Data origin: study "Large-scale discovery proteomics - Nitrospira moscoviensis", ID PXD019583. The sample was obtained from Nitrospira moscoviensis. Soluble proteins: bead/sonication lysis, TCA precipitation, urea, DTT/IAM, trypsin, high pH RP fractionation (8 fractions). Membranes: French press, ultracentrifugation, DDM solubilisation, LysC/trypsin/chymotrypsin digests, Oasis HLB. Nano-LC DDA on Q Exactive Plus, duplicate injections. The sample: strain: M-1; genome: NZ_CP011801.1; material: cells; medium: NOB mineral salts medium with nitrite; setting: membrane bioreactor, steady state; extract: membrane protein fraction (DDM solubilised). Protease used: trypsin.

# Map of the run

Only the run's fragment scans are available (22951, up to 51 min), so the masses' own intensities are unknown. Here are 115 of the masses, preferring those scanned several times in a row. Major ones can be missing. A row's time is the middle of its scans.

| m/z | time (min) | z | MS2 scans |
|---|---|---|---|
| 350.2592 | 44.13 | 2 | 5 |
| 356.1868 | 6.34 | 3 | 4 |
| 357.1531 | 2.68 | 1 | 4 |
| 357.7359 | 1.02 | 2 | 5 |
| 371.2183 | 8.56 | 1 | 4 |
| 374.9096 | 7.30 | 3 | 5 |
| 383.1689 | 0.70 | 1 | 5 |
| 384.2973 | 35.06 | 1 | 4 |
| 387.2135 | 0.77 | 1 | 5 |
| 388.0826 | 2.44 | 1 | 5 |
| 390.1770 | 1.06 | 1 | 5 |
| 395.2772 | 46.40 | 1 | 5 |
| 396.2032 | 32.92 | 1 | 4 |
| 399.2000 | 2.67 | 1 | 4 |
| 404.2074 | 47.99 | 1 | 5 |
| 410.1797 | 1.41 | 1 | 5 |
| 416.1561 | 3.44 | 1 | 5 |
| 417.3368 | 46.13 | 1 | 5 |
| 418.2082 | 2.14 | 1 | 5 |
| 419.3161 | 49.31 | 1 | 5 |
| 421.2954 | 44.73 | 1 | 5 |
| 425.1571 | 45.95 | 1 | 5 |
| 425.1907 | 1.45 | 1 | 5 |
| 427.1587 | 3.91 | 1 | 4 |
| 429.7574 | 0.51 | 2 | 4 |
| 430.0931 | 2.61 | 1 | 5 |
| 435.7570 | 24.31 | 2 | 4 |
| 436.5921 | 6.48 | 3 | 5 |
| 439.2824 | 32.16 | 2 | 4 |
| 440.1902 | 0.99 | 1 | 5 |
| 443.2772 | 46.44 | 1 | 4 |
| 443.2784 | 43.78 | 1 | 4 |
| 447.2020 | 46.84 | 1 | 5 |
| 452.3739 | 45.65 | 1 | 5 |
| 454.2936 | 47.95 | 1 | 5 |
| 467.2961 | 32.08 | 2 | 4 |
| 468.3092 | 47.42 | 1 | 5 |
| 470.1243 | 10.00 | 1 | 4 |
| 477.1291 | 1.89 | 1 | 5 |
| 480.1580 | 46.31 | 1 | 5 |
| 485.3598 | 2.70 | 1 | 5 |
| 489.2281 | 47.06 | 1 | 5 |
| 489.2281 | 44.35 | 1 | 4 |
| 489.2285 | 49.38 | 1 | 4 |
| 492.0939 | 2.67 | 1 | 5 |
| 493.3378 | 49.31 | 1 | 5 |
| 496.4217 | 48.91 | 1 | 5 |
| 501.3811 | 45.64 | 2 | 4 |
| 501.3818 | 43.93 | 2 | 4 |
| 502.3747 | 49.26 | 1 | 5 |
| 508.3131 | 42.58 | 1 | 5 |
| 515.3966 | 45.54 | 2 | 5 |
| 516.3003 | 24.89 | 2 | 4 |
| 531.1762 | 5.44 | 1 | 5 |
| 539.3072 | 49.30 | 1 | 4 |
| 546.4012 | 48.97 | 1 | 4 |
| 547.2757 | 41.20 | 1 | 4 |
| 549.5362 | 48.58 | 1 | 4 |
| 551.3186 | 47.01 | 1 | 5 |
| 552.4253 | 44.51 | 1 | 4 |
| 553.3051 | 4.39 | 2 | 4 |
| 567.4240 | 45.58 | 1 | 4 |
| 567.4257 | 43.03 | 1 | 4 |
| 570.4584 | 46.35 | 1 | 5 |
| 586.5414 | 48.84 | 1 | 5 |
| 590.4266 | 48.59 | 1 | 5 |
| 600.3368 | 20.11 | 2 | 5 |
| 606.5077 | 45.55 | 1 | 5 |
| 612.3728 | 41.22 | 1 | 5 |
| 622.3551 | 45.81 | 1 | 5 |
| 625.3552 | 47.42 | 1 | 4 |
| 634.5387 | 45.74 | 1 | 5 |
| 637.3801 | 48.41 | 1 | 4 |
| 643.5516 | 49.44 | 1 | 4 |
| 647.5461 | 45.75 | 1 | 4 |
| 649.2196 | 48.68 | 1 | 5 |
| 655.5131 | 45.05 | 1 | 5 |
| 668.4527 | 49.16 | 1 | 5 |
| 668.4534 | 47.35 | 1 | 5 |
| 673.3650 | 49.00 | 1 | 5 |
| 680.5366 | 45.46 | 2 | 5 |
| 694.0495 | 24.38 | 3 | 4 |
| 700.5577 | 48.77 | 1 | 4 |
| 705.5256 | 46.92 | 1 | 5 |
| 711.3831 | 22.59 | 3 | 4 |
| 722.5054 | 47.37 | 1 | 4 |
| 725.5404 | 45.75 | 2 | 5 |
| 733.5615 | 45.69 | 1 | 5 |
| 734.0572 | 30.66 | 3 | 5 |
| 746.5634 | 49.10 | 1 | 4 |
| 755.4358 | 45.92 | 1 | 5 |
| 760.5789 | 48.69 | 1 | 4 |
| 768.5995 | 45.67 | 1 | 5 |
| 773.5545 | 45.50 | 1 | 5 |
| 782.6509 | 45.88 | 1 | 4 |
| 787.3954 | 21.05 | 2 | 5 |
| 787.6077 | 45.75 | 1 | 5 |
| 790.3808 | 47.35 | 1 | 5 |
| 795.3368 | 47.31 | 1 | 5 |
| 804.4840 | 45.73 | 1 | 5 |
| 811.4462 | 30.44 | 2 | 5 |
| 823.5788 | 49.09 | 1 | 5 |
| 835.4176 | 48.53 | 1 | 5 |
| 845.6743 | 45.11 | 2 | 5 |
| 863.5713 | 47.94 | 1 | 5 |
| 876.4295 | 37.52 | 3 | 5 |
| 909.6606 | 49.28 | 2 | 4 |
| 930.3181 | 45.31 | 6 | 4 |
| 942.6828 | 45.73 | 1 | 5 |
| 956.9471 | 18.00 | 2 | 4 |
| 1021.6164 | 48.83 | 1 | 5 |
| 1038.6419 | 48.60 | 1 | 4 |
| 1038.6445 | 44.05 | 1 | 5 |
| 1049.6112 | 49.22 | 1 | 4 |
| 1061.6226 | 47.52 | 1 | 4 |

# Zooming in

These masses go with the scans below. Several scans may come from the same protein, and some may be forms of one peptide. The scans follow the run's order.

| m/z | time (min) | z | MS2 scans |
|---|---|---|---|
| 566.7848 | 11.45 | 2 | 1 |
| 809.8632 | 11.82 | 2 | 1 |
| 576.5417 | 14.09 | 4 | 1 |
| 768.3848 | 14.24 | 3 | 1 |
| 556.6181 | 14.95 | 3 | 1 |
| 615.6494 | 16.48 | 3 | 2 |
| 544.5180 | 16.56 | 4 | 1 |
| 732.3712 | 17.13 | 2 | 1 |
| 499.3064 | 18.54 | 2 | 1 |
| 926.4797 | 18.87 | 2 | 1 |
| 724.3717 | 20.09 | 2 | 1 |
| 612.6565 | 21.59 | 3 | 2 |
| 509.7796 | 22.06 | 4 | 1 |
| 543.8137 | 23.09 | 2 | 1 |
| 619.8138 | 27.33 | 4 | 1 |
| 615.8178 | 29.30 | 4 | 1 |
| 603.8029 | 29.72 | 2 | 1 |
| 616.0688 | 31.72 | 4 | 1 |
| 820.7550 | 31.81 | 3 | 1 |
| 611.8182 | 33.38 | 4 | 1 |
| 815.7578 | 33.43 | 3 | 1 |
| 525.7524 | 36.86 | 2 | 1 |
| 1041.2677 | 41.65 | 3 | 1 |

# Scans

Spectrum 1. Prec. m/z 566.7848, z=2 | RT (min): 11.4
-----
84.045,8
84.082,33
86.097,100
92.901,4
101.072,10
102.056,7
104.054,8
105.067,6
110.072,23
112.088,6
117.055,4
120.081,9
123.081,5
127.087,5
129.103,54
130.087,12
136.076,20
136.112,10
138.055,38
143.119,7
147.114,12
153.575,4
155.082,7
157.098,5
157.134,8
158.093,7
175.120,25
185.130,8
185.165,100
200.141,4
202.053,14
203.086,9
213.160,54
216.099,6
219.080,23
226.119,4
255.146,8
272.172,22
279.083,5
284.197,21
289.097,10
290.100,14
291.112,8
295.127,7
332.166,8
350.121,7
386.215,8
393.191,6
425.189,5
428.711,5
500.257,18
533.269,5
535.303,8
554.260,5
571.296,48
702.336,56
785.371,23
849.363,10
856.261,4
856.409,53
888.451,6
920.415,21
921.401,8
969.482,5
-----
Matched peaks: Imm-L/I = 86.097; Imm-M = 104.054; Imm-R-NH3 = 112.088; internal-LA-CO = 157.134; y_1-NH3 = 158.093; y_1 = 175.120; internal-LA = 185.130; a_2 = 185.165; internal-MA = 203.086; b_2 = 213.160; internal-AM(ox) = 219.080; y_2-NH3 = 255.146; y_2 = 272.172; internal-M(ox)M = 279.083; b_3 = 284.197; internal-LAM(ox) = 332.166; internal-AM(ox)M = 350.121; y_3 = 386.215; y_7-CH4SO++ = 393.191; y_7++ = 425.189; y_4 = 500.257; y_5 = 571.296; y_6 = 702.336; y_7-CH4SO = 785.371; y_8-CH4SO = 856.409; y_8 = 920.415
Assignment: VLAM(ox)MANNPR (98%)
From: Probable inorganic carbon transporter subunit DabA (dabA, A0A0K2GK39)

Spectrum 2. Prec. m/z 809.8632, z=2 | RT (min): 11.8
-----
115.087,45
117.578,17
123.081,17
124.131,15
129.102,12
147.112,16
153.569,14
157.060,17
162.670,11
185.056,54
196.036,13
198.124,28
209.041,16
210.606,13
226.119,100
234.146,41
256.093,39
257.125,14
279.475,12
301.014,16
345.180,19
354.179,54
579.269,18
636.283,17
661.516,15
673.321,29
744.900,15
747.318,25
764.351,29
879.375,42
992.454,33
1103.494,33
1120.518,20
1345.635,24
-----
Matched peaks: y_1-H2O = 129.102; y_1 = 147.112; b_2-H2O = 185.056; internal-PQ-CO = 198.124; internal-PQ = 226.119; y_2 = 234.146; b_3-H2O = 256.093; internal-QQ = 257.125; y_3-H2O = 345.180; internal-PQQ = 354.179; y_5 = 579.269; y_6 = 636.283; y_12++ = 673.321; y_7-NH3 = 747.318; y_7 = 764.351; y_8 = 879.375; y_9 = 992.454; y_10-NH3 = 1103.494; y_10 = 1120.518; y_12 = 1345.635
Assignment: DSAPQQLDQGSEESK (99%)
From: Large ribosomal subunit protein uL5 (rplE, A0A0K2G9J7)

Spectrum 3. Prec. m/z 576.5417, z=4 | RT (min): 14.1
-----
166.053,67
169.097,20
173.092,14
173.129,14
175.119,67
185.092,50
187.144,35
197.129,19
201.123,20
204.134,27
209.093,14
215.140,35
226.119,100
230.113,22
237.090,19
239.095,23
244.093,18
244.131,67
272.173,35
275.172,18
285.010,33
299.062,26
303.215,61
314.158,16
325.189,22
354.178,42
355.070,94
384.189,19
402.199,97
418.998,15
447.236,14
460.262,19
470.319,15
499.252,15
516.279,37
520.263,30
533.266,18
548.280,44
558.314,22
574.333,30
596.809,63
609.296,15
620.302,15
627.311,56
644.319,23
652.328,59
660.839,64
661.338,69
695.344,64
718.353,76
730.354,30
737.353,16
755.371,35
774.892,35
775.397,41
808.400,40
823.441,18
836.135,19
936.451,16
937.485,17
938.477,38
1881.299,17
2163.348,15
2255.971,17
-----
Matched peaks: y_1 = 175.119; b_2-H2O = 226.119; b_2 = 244.131; y_2 = 272.173; b_6++ = 314.158; internal-PQQ = 354.178; b_4-H2O = 384.189; b_4 = 402.199; y_7++ = 460.262; b_5 = 499.252; y_4-NH3 = 558.314; y_10++ = 596.809; b_6-H2O = 609.296; b_6 = 627.311; y_11-NH3++ = 652.328; y_11++ = 660.839; y_11++ iso1 = 661.338; y_12++ = 718.353; b_7-H2O = 737.353; b_7 = 755.371; y_13++ = 774.892; y_13++ iso1 = 775.397
Assignment: KDSAPQQLDQGSEESKFRPR (99%)
From: Large ribosomal subunit protein uL5 (rplE, A0A0K2G9J7)

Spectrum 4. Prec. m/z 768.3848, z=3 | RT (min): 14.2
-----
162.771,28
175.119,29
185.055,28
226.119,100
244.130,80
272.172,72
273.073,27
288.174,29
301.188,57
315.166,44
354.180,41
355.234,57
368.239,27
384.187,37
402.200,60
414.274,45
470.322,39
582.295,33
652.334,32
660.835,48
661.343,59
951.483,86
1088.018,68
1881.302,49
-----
Same neutral mass as scan 3, at another charge and at about the same time. The peaks in common include that scan's b_2, b_4, y_1, y_2 and y_11++.
Matched peaks: y_1 = 175.119; b_2-H2O = 226.119; b_2 = 244.130; y_2 = 272.172; y_4++ = 288.174; internal-PQQ = 354.180; b_4-H2O = 384.187; b_4 = 402.200; y_11++ = 660.835; y_16++ = 951.483; y_19++ = 1088.018
Assignment: KDSAPQQLDQGSEESKFRPR (90%)
From: Large ribosomal subunit protein uL5 (rplE, A0A0K2G9J7)

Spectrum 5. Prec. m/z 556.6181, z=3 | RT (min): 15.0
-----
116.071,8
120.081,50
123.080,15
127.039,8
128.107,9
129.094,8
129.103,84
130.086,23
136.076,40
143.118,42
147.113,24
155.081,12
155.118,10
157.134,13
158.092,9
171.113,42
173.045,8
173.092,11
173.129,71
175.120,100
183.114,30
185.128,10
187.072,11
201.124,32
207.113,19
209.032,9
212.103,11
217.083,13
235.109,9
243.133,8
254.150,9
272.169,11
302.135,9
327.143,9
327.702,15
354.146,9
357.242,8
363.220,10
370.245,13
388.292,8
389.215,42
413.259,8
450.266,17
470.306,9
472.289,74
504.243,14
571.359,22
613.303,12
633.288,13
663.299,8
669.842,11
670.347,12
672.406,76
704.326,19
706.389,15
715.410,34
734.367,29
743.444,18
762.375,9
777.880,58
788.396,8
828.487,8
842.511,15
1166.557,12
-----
Matched peaks: y_1-NH3 = 158.092; a_2 = 173.129; y_1 = 175.120; b_2-H2O = 183.114; b_2 = 201.124; y_3 = 389.215; y_4 = 504.243; y_10++ = 613.303; y_5 = 633.288; y_11++ = 669.842; y_11++ iso1 = 670.347; y_6 = 704.326; y_12++ = 734.367; y_13++ = 777.880
Assignment: LSELVREHAEDVDR (99%)
From: Uncharacterized protein (NITMOv2_2413, A0A0K2GD02)

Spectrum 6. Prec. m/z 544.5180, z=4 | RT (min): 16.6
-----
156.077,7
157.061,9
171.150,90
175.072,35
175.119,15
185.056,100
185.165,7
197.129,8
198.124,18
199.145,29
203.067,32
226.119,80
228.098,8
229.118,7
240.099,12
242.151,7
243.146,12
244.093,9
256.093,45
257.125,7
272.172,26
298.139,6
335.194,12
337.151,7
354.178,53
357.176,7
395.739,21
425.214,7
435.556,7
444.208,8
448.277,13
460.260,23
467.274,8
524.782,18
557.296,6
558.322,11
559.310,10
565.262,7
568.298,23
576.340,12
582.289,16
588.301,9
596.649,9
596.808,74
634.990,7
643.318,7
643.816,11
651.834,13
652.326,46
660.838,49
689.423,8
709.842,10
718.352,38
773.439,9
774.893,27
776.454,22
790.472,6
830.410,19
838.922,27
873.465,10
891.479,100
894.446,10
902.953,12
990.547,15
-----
Compared with scan 4, this peptide measures about 128.09 Da lighter. Recurring here: that scan's y_1, y_2 and y_11++.
Matched peaks: a_2 = 175.072; y_1 = 175.119; b_2-H2O = 185.056; internal-PQ-CO = 198.124; b_2 = 203.067; internal-PQ = 226.119; internal-LD = 229.118; internal-QL = 242.151; internal-DQ = 244.093; b_3-H2O = 256.093; internal-QQ = 257.125; y_2 = 272.172; internal-PQQ = 354.178; internal-QLD = 357.176; y_6++ = 395.739; internal-APQQ = 425.214; y_7++ = 460.260; y_8++ = 524.782; y_9++ = 568.298; internal-PQQLD = 582.289; y_10-NH3++ = 588.301; y_10++ = 596.808; y_11-H2O++ = 651.834; y_11-NH3++ = 652.326; y_11++ = 660.838; y_12-NH3++ = 709.842; y_12++ = 718.352; y_6-NH3 = 773.439; y_13++ = 774.893; y_6 = 790.472; y_14-NH3++ = 830.410; y_14++ = 838.922; y_15-NH3++ = 894.446; y_15++ = 902.953
Assignment: DSAPQQLDQGSEESKFRPR (99%)
From: Large ribosomal subunit protein uL5 (rplE, A0A0K2G9J7)

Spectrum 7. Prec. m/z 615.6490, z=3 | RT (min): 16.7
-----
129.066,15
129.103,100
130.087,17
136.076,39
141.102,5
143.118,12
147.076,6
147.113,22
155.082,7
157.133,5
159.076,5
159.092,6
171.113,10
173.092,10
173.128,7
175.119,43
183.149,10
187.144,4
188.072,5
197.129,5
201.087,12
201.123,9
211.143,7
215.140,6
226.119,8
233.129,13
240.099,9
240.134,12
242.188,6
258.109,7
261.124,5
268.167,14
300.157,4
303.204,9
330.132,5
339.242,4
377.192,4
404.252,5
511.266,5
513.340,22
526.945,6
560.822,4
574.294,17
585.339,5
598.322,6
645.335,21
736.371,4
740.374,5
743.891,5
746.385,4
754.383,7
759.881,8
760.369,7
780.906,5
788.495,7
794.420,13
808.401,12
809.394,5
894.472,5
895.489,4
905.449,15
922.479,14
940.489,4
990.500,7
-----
Matched peaks: Imm-Y = 136.076; y_1 = 175.119; b_2-H2O = 240.099; b_2 = 258.109; y_5 = 574.294; y_6 = 645.335; y_14++ = 743.891; b_7-H2O = 754.383; y_15++ = 794.420; y_7 = 808.401; y_8 = 905.449; b_9-H2O = 922.479; b_9 = 940.489
Assignment: EQTSGRLPAPYAGQVDR (90%)
From: Probable inorganic carbon transporter subunit DabA (dabA, A0A0K2GK39)

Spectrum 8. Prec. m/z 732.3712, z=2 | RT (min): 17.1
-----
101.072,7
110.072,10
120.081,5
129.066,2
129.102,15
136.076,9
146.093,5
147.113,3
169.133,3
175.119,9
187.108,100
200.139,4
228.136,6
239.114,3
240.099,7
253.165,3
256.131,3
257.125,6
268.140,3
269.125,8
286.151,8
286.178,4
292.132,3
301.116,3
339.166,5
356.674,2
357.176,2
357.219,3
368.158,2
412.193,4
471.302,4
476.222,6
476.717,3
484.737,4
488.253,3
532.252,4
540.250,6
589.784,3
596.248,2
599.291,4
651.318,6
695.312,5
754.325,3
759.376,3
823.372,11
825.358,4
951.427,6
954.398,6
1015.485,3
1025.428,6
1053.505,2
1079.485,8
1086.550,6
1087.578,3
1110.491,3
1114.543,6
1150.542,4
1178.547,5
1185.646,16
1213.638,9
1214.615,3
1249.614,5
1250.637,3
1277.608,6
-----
Matched peaks: Imm-Q = 101.072; Imm-Y = 136.076; y_2 = 187.108; b_2-NH3 = 253.165; internal-QQ = 257.125; y_3 = 286.178; a_3 = 357.219; b_6++ = 412.193; b_7++ = 476.222; b_4 = 532.252; b_8++ = 540.250; b_9++ = 589.784; b_5 = 695.312; b_6-CH4SO = 759.376; b_6 = 823.372; b_7 = 951.427; b_8-CH4SO = 1015.485; b_8 = 1079.485; b_9 = 1178.547; b_10 = 1277.608
Assignment: LRDM(ox)YQQQVVPA (99%)
From: Large ribosomal subunit protein uL5 (rplE, A0A0K2G9J7)

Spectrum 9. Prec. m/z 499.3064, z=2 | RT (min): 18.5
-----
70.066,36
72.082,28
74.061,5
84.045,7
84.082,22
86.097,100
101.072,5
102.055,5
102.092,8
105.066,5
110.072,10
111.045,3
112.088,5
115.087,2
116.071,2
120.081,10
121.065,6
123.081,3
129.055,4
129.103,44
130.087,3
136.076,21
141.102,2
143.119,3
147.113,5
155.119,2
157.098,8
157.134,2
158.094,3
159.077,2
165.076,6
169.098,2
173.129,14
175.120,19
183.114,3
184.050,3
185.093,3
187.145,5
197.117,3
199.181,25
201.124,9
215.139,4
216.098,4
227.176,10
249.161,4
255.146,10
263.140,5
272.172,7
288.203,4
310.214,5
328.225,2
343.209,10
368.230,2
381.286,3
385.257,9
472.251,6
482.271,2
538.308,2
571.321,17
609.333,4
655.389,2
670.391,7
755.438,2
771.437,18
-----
Matched peaks: Imm-P = 70.066; Imm-V = 72.082; Imm-T = 74.061; Imm-E-H2O = 84.045; Imm-L/I = 86.097; Imm-E = 102.055; Imm-R-NH3 = 112.088; internal-AP-CO = 141.102; y_1-NH3 = 158.094; internal-AP = 169.098; internal-TV-CO = 173.129; y_1 = 175.120; internal-TV-H2O = 183.114; internal-LT-CO = 187.145; a_2 = 199.181; internal-TV = 201.124; internal-LT = 215.139; b_2 = 227.176; y_2-NH3 = 255.146; y_2 = 272.172; b_3-H2O = 310.214; b_3 = 328.225; y_3 = 343.209; y_4 = 472.251; y_5 = 571.321; y_6 = 670.391; y_7 = 771.437
Assignment: LLTVVEAPR (99%)
From: Probable inorganic carbon transporter subunit DabA (dabA, A0A0K2GK39)

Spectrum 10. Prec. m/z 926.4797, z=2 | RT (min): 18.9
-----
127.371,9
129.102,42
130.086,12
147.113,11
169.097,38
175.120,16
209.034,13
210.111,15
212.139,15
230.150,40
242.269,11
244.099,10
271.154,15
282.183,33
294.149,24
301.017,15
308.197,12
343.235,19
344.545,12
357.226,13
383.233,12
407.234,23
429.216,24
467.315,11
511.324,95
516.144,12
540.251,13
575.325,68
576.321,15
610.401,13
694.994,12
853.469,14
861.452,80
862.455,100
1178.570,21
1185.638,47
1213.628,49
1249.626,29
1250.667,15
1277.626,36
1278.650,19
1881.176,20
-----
Against scan 8, the neutral mass is about 388.22 Da heavier. Recurring here: scan 8's b_8++, b_9 and b_10. Moved by the same mass: that scan's y_2 to 575.325 (y_5 here).
Matched peaks: y_1-H2O = 129.102; y_1-NH3 = 130.086; y_1 = 147.113; y_2-CH4SO = 230.150; internal-PAL = 282.183; y_2 = 294.149; y_3-CH4SO = 343.235; a_3 = 357.226; y_3 = 407.234; internal-PALM(ox) = 429.216; y_5-CH4SO = 511.324; b_8++ = 540.251; y_5 = 575.325; b_9 = 1178.570; b_10-CH4SO = 1213.628; b_10 = 1277.626
Assignment: LRDM(ox)YQQQVVPALM(ox)K (90%)
From: Large ribosomal subunit protein uL5 (rplE, A0A0K2G9J7)

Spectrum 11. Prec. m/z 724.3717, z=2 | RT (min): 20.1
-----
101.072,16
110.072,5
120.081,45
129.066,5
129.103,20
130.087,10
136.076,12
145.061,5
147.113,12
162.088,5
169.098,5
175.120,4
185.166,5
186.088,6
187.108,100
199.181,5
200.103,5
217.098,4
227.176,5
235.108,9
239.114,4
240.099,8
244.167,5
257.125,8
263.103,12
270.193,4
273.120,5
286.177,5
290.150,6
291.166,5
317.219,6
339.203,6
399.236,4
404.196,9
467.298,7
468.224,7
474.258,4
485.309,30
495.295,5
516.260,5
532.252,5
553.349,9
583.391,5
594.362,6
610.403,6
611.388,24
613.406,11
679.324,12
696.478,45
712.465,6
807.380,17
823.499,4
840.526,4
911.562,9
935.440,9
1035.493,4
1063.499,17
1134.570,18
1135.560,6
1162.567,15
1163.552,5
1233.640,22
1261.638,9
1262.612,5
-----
Relative to scan 8, the neutral mass is about 16.00 Da lighter. Shared peaks include that scan's y_2 and y_3. Moved by the same mass, divided by the ion's charge: that scan's b_4 to 516.260, b_5 to 679.324, b_6 to 807.380, b_6++ to 404.196, b_7 to 935.440.
Matched peaks: Imm-Q = 101.072; Imm-Y = 136.076; y_2-H2O = 169.098; y_2 = 187.108; b_2 = 270.193; y_3 = 286.177; b_6++ = 404.196; b_7++ = 468.224; b_4 = 516.260; b_8++ = 532.252; b_5 = 679.324; b_6 = 807.380; b_7 = 935.440; b_8 = 1063.499; a_9 = 1134.570; b_9 = 1162.567; a_10 = 1233.640; b_10 = 1261.638
Assignment: LRDMYQQQVVPA (99%)
From: Large ribosomal subunit protein uL5 (rplE, A0A0K2G9J7)

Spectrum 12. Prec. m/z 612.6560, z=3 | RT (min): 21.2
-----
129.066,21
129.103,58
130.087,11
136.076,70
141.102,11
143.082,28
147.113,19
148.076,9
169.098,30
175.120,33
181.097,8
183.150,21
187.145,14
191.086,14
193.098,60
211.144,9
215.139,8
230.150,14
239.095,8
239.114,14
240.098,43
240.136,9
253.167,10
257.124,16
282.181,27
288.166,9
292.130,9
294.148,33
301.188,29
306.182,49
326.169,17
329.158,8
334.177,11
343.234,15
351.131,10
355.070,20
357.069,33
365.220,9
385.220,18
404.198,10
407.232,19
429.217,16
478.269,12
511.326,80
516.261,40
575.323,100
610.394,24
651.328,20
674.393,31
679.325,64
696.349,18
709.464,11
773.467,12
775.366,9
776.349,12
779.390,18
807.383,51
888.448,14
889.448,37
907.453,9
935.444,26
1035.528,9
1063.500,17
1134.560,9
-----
Compared with scan 10, the neutral mass is about 16.00 Da lighter. Recurring here: that scan's y_1, y_2, y_3 and y_5.
Matched peaks: y_1-H2O = 129.103; y_1-NH3 = 130.087; Imm-Y = 136.076; y_1 = 147.113; y_2-CH4SO = 230.150; b_2-NH3 = 253.167; internal-PAL = 282.181; y_5++ = 288.166; y_2 = 294.148; y_3-CH4SO = 343.234; b_3 = 385.220; b_6++ = 404.198; y_3 = 407.232; internal-PALM(ox) = 429.217; y_4 = 478.269; y_5-CH4SO = 511.326; b_4 = 516.261; y_5 = 575.323; y_6-CH4SO = 610.394; a_5 = 651.328; y_6 = 674.393; b_5 = 679.325; y_7-CH4SO = 709.464; y_7 = 773.467; a_6 = 779.390; b_6 = 807.383; a_7 = 907.453; b_7 = 935.444; b_8 = 1063.500
Assignment: LRDMYQQQVVPALM(ox)K (99%)
From: Large ribosomal subunit protein uL5 (rplE, A0A0K2G9J7)

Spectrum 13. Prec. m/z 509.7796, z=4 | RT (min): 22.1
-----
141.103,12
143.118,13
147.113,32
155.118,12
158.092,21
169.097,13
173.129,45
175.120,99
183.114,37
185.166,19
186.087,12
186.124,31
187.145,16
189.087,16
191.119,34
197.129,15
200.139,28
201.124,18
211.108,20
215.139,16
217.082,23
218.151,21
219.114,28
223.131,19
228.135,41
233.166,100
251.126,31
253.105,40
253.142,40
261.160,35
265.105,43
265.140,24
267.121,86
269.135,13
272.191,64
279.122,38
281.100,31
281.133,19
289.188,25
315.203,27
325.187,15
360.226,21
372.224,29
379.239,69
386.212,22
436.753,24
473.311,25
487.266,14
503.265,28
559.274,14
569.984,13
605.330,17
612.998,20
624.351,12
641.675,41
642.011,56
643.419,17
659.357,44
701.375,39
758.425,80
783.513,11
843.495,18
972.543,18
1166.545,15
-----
Matched peaks: y_1-NH3 = 158.092; a_2 = 173.129; y_1 = 175.120; b_2-H2O = 183.114; b_2 = 201.124; y_4++ = 272.191; y_6++ = 379.239; y_7++ = 436.753; y_16+++ = 641.675; y_16+++ iso1 = 642.011
Assignment: LSELVREHAEDVDRLVR (90%)
From: Uncharacterized protein (NITMOv2_2413, A0A0K2GD02)
Likely also present: LNAAGKEAEGILAAAK (3+), giving y_1 = 147.113; y_2 = 218.151; b_2 = 228.135; y_3 = 289.188; y_4 = 360.226; y_5 = 473.311; y_7 = 643.419; y_9 = 843.495; y_10 = 972.543

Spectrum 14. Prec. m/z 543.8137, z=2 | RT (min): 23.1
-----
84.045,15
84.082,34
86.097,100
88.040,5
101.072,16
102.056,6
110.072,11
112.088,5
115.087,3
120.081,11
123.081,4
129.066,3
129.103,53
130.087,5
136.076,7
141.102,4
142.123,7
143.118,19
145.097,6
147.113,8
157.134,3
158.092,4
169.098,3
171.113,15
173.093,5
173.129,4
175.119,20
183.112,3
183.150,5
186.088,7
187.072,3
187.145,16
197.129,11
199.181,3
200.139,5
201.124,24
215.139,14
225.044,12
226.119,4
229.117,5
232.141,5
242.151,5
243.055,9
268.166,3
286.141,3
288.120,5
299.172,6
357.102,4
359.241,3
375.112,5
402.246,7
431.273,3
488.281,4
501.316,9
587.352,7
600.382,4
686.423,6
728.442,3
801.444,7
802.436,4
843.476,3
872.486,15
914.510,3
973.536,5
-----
Matched peaks: Imm-E-H2O = 84.045; Imm-L/I = 86.097; Imm-D = 88.040; Imm-E = 102.056; Imm-R-NH3 = 112.088; y_1-NH3 = 158.092; y_1 = 175.119; a_2 = 187.145; b_2-H2O = 197.129; b_2 = 215.139; b_3-H2O = 268.166; internal-ADV = 286.141; internal-TAD = 288.120; y_3 = 359.241; y_4 = 488.281; y_5 = 587.352; y_6 = 686.423; y_7 = 801.444; y_8 = 872.486; y_9 = 973.536
Assignment: ITADVVEALR (99%)
From: Probable inorganic carbon transporter subunit DabA (dabA, A0A0K2GK39)

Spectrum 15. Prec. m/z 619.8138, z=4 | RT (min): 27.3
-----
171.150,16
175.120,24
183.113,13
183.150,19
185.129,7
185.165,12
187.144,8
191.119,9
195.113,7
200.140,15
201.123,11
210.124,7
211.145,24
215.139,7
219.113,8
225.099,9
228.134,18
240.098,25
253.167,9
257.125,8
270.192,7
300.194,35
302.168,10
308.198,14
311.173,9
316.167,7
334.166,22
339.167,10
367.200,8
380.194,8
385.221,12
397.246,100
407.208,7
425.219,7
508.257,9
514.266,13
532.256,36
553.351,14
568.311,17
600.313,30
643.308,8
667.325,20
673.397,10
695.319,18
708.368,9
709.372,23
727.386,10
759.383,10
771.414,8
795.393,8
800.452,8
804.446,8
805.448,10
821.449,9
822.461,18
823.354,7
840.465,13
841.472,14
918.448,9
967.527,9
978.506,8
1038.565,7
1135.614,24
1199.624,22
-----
Relative to scan 8, this peptide measures about 1012.50 Da heavier. The peaks in common include that scan's b_4 and b_5. Shifted by that mass: that scan's y_2 to 1199.624 (y_10 here).
Matched peaks: b_2-NH3 = 253.167; b_2 = 270.192; y_3 = 367.200; b_3 = 385.221; y_4 = 514.266; b_4 = 532.256; y_10-CH4SO++ = 568.311; y_10++ = 600.313; y_5 = 643.308; a_5 = 667.325; b_5 = 695.319; b_6-CH4SO = 759.383; y_6 = 771.414; y_7 = 918.448; y_8-CH4SO = 967.527; y_9-CH4SO = 1038.565; y_10-CH4SO = 1135.614; y_10 = 1199.624
Assignment: LRDM(ox)YQQQVVPALM(ox)KEFGYK (99%)
From: Large ribosomal subunit protein uL5 (rplE, A0A0K2G9J7)

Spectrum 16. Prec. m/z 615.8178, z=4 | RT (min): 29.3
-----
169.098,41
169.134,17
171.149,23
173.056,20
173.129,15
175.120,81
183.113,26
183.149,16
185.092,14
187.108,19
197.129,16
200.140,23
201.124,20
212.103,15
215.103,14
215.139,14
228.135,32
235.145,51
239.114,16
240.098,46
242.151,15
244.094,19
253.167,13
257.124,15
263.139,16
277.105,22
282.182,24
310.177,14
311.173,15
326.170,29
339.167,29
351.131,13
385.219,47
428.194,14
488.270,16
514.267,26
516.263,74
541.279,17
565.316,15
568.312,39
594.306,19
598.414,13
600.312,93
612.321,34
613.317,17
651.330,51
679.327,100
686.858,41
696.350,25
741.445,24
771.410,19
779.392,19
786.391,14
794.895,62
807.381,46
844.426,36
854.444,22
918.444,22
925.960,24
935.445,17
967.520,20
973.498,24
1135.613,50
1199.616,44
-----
Compared with scan 15, the neutral mass is about 15.98 Da lighter. Shared peaks include that scan's b_3, y_4, y_6, y_7, y_10 and y_10++. Moved by the same mass: that scan's b_4 to 516.263, b_5 to 679.327.
Matched peaks: b_2-NH3 = 253.167; internal-PAL = 282.182; y_2 = 310.177; b_3 = 385.219; a_4 = 488.270; y_4 = 514.267; b_4 = 516.263; y_10-CH4SO++ = 568.312; y_10++ = 600.312; a_5 = 651.330; b_5 = 679.327; y_6 = 771.410; a_6 = 779.392; b_6 = 807.381; y_7-CH4SO = 854.444; y_7 = 918.444; b_7 = 935.445; y_10-CH4SO = 1135.613; y_10 = 1199.616
Assignment: LRDMYQQQVVPALM(ox)KEFGYK (99%)
From: Large ribosomal subunit protein uL5 (rplE, A0A0K2G9J7)

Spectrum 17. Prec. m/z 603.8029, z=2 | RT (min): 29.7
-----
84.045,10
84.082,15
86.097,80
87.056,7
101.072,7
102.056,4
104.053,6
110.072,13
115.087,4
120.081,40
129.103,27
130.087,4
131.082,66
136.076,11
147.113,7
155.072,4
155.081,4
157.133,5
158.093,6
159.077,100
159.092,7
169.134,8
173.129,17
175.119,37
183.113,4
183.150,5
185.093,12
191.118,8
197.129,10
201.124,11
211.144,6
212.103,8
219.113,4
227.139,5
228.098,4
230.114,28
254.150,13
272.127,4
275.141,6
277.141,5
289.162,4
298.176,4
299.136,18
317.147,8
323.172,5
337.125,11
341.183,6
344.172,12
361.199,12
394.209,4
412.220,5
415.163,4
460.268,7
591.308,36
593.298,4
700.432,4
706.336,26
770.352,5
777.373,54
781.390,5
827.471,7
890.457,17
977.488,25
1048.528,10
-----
Matched peaks: Imm-L/I = 86.097; Imm-M = 104.053; a_2 = 131.082; y_1-NH3 = 158.093; b_2 = 159.077; Imm-W = 159.092; internal-SL-CO = 173.129; y_1 = 175.119; internal-SL-H2O = 183.113; internal-SL = 201.124; b_3-H2O = 212.103; b_3 = 230.114; b_4-H2O = 299.136; b_4 = 317.147; y_2-NH3 = 344.172; y_2 = 361.199; b_5-H2O = 412.220; y_3 = 460.268; y_4 = 591.308; y_5 = 706.336; y_6 = 777.373; y_7 = 890.457; y_8 = 977.488; y_9 = 1048.528
Assignment: SAASLADMVWR (99%)
From: Uncharacterized protein (NITMOv2_2413, A0A0K2GD02)

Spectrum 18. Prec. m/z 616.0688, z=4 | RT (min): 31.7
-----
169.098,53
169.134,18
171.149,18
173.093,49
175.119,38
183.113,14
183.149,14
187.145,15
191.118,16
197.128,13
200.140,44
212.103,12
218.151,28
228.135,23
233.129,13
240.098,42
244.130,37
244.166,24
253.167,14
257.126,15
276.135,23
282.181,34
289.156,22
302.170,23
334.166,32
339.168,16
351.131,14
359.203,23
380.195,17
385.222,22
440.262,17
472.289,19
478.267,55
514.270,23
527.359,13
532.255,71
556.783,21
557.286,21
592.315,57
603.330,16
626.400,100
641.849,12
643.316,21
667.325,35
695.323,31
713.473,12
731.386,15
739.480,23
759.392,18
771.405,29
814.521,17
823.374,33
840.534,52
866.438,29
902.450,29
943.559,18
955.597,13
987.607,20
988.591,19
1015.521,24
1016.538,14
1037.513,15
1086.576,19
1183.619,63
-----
Matched peaks: b_2-NH3 = 253.167; internal-PAL = 282.181; b_3 = 385.222; y_4 = 514.270; b_4 = 532.255; y_10++ = 592.315; y_11++ = 641.849; y_5 = 643.316; a_5 = 667.325; b_5 = 695.323; y_6 = 771.405; b_6 = 823.374; y_7 = 902.450; y_8 = 1015.521; y_9 = 1086.576; y_10 = 1183.619
Assignment: LRDM(ox)YQQQVVPALMKEFGYK with an M+1 precursor (98%)
From: Large ribosomal subunit protein uL5 (rplE, A0A0K2G9J7)

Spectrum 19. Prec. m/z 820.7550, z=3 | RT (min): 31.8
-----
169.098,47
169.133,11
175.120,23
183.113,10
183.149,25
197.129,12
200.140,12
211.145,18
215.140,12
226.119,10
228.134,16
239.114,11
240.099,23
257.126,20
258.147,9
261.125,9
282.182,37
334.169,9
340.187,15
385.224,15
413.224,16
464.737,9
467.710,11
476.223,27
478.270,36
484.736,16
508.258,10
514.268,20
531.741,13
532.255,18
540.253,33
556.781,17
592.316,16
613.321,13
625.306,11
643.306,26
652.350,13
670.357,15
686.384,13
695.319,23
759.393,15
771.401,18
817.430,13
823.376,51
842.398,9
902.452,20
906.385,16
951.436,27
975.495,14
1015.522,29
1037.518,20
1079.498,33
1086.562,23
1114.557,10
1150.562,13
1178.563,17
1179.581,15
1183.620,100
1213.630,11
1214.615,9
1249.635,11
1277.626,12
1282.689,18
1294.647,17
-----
The same neutral mass as scan 16, at another charge, but 3 min later. A modification may sit on another residue here, which would move the fragments between the two sites. Recurring here: scan 16's b_3, y_4 and y_6.
Matched peaks: internal-PA = 169.098; internal-VP-CO = 169.133; internal-VP = 197.129; internal-QV-CO = 200.140; internal-QV = 228.134; internal-QQ = 257.126; internal-KE = 258.147; internal-PAL = 282.182; b_3 = 385.224; internal-PALM = 413.224; b_7-NH3++ = 467.710; b_7++ = 476.223; y_8++ = 508.258; y_4 = 514.268; b_8-NH3++ = 531.741; b_4 = 532.255; b_8++ = 540.253; y_10++ = 592.316; y_5-H2O = 625.306; y_5 = 643.306; internal-PALMKE = 670.357; b_5 = 695.319; y_6 = 771.401; b_6 = 823.376; y_7 = 902.452; b_7 = 951.436; y_8 = 1015.522; b_8 = 1079.498; y_9 = 1086.562; a_9 = 1150.562; b_9 = 1178.563; y_10 = 1183.620; b_10-CH4SO = 1213.630; a_10 = 1249.635; b_10 = 1277.626; y_11 = 1282.689
Assignment: LRDM(ox)YQQQVVPALMKEFGYK (99%)
From: Large ribosomal subunit protein uL5 (rplE, A0A0K2G9J7)

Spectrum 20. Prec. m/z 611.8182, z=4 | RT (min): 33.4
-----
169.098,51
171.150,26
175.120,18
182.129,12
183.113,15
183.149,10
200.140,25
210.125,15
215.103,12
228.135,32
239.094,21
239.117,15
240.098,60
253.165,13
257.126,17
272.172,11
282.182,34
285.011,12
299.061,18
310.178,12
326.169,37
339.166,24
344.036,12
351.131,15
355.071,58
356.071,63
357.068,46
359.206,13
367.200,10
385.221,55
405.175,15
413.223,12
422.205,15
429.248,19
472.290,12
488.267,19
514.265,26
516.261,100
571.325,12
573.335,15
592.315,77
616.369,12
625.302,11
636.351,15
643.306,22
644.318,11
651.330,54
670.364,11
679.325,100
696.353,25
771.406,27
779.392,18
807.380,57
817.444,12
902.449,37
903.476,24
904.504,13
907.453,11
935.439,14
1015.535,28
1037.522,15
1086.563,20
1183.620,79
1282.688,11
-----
Relative to scan 16, this peptide measures about 16.00 Da lighter. The peaks in common include scan 16's b_3, b_4, b_5, b_6, b_7, y_2, y_4 and y_6. Shifted by that mass, divided by the ion's charge: scan 16's y_7 to 902.449, y_10 to 1183.620, y_10++ to 592.315.
Matched peaks: internal-PA = 169.098; internal-QV-CO = 200.140; internal-QV = 228.135; b_2-NH3 = 253.165; internal-QQ = 257.126; internal-PAL = 282.182; y_2 = 310.178; y_3 = 367.200; b_3 = 385.221; internal-PALM = 413.223; a_4 = 488.267; y_4 = 514.265; b_4 = 516.261; y_10++ = 592.315; y_5-H2O = 625.302; y_5 = 643.306; a_5 = 651.330; internal-PALMKE = 670.364; b_5 = 679.325; y_6 = 771.406; a_6 = 779.392; b_6 = 807.380; y_7 = 902.449; a_7 = 907.453; b_7 = 935.439; y_8 = 1015.535; y_9 = 1086.563; y_10 = 1183.620; y_11 = 1282.688
Assignment: LRDMYQQQVVPALMKEFGYK (99%)
From: Large ribosomal subunit protein uL5 (rplE, A0A0K2G9J7)

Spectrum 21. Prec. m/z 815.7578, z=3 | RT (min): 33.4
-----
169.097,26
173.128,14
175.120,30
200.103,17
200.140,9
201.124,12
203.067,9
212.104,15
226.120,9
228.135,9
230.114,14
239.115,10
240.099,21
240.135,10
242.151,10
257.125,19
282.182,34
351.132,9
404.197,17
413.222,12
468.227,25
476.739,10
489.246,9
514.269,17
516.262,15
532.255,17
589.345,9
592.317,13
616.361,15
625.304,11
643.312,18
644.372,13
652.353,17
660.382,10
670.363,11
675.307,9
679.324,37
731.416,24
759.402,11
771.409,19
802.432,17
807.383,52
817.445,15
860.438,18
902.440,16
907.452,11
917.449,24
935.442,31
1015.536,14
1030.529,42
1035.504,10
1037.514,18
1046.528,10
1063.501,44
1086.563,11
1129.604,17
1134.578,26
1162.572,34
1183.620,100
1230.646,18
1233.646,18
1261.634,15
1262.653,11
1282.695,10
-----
Matched peaks: internal-PA = 169.097; internal-QV-CO = 200.140; internal-QV = 228.135; internal-QQ = 257.125; internal-PAL = 282.182; b_6++ = 404.197; internal-PALM = 413.222; b_7++ = 468.227; y_4 = 514.269; b_4 = 516.262; b_8++ = 532.255; y_10++ = 592.317; y_5-H2O = 625.304; y_5 = 643.312; internal-PALMKE = 670.363; b_5 = 679.324; y_6 = 771.409; b_6 = 807.383; y_7 = 902.440; a_7 = 907.452; b_7 = 935.442; y_8 = 1015.536; y_17++ = 1030.529; a_8 = 1035.504; b_8 = 1063.501; y_9 = 1086.563; a_9 = 1134.578; b_9 = 1162.572; y_10 = 1183.620; a_10 = 1233.646; b_10 = 1261.634; y_11 = 1282.695
Assignment: LRDMYQQQVVPALMKEFGYK with an M+1 precursor (99%)
From: Large ribosomal subunit protein uL5 (rplE, A0A0K2G9J7)

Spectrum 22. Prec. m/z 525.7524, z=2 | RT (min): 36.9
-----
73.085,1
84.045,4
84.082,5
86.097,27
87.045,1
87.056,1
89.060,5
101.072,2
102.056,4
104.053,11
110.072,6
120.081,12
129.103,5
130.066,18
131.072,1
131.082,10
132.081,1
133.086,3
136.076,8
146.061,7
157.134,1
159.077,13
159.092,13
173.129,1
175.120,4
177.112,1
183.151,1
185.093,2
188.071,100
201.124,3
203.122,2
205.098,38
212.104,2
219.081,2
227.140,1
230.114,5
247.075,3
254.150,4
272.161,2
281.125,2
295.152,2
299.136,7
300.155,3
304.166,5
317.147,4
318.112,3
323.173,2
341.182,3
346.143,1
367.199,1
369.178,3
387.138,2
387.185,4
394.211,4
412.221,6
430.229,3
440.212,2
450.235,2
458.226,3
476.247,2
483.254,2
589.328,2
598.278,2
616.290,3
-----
Against scan 17, the neutral mass is about 156.10 Da lighter. Shared peaks include scan 17's b_2, b_3 and b_4. Shifted by that mass: that scan's y_2 to 205.098 (y_1 here), y_3 to 304.166 (y_2 here).
Matched peaks: Imm-L/I = 86.097; Imm-M = 104.053; a_2 = 131.082; b_2 = 159.077; Imm-W = 159.092; y_1 = 205.098; b_3-H2O = 212.104; b_3 = 230.114; internal-ASL-H2O = 254.150; internal-ASL = 272.161; b_4-H2O = 299.136; internal-LAD = 300.155; y_2 = 304.166; b_4 = 317.147; internal-ADM = 318.112; internal-DMV = 346.143; internal-SLAD = 387.185; b_5-H2O = 412.221; b_5 = 430.229; b_6-H2O = 483.254; b_7 = 616.290
Assignment: SAASLADMVW (99%)
From: Uncharacterized protein (NITMOv2_2413, A0A0K2GD02)

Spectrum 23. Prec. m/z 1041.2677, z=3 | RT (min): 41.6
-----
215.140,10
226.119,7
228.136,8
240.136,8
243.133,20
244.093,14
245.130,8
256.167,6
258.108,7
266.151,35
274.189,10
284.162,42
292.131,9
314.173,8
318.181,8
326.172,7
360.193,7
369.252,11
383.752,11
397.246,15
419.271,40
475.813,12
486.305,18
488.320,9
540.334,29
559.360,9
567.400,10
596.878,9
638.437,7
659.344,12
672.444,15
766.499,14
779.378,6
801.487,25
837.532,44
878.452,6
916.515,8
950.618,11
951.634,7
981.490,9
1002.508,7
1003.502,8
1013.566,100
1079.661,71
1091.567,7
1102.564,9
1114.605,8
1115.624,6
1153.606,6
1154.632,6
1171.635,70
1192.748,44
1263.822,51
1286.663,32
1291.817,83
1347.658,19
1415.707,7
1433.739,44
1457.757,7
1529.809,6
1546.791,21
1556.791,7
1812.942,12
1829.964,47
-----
Matched peaks: internal-TL = 215.140; internal-LE = 243.133; internal-ALA = 256.167; internal-VPS-H2O = 266.151; y_2 = 274.189; internal-VPS = 284.162; internal-ALE = 314.173; internal-LALA = 369.252; b_7++ = 383.752; internal-LVPS = 397.246; b_8++ = 419.271; b_9++ = 475.813; y_4 = 488.320; b_10++ = 540.334; y_5 = 559.360; b_5 = 567.400; b_11++ = 596.878; b_6 = 638.437; internal-PSVLFD = 659.344; y_6 = 672.444; b_7 = 766.499; y_7 = 801.487; b_8 = 837.532; y_8 = 916.515; b_9 = 950.618; y_9 = 1013.566; b_10 = 1079.661; y_10 = 1114.605; y_11 = 1171.635; b_11 = 1192.748; a_12 = 1263.822; y_12 = 1286.663; b_12 = 1291.817; y_13 = 1433.739; y_17-NH3 = 1812.942; y_17 = 1829.964
Assignment: RLLALAQALELVPSVLFDGTPDELATLVR with an M+1 precursor (99%)
From: Probable inorganic carbon transporter subunit DabA (dabA, A0A0K2GK39)

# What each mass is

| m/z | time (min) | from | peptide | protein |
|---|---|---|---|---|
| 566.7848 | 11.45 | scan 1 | VLAM(ox)MANNPR | dabA |
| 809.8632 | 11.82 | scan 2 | DSAPQQLDQGSEESK | rplE |
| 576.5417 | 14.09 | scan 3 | KDSAPQQLDQGSEESKFRPR | rplE |
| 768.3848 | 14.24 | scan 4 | KDSAPQQLDQGSEESKFRPR | rplE |
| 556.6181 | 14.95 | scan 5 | LSELVREHAEDVDR | Uncharacterized protein (A0A0K2GD02) |
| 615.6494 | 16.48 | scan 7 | EQTSGRLPAPYAGQVDR | dabA |
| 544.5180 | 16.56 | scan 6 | DSAPQQLDQGSEESKFRPR | rplE |
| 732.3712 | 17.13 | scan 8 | LRDM(ox)YQQQVVPA | rplE |
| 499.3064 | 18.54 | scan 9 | LLTVVEAPR | dabA |
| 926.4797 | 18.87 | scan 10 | LRDM(ox)YQQQVVPALM(ox)K | rplE |
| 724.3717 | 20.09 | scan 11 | LRDMYQQQVVPA | rplE |
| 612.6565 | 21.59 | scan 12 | LRDMYQQQVVPALM(ox)K | rplE |
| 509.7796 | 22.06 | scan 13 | LSELVREHAEDVDRLVR | Uncharacterized protein (A0A0K2GD02) |
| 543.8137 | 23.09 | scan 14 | ITADVVEALR | dabA |
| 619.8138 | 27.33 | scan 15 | LRDM(ox)YQQQVVPALM(ox)KEFGYK | rplE |
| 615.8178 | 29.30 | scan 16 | LRDMYQQQVVPALM(ox)KEFGYK | rplE |
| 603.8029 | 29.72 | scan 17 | SAASLADMVWR | Uncharacterized protein (A0A0K2GD02) |
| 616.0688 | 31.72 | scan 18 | LRDM(ox)YQQQVVPALMKEFGYK with an M+1 precursor | rplE |
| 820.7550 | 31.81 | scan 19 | LRDM(ox)YQQQVVPALMKEFGYK | rplE |
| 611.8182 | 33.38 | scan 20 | LRDMYQQQVVPALMKEFGYK | rplE |
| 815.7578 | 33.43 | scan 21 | LRDMYQQQVVPALMKEFGYK with an M+1 precursor | rplE |
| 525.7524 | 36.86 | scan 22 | SAASLADMVW | Uncharacterized protein (A0A0K2GD02) |
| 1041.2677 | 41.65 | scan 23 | RLLALAQALELVPSVLFDGTPDELATLVR with an M+1 precursor | dabA |

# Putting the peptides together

- Scans 1, 7, 9, 14 and 23: 5 peptides of Probable inorganic carbon transporter subunit DabA (dabA, A0A0K2GK39). These scans cover residues 357-373, 408-436, 667-676, 794-803 and 1016-1024 of its 1079 residues.
- Scans 2, 3, 4, 6, 8, 10, 11, 12, 15, 16, 18, 19, 20 and 21: 6 peptides of Large ribosomal subunit protein uL5 (rplE, A0A0K2G9J7). These scans cover residues 20-59 of its 215 residues.
- Scans 5, 13, 17 and 22: 4 peptides of Uncharacterized protein (NITMOv2_2413, A0A0K2GD02). These scans cover residues 25-35 and 46-62 of its 100 residues.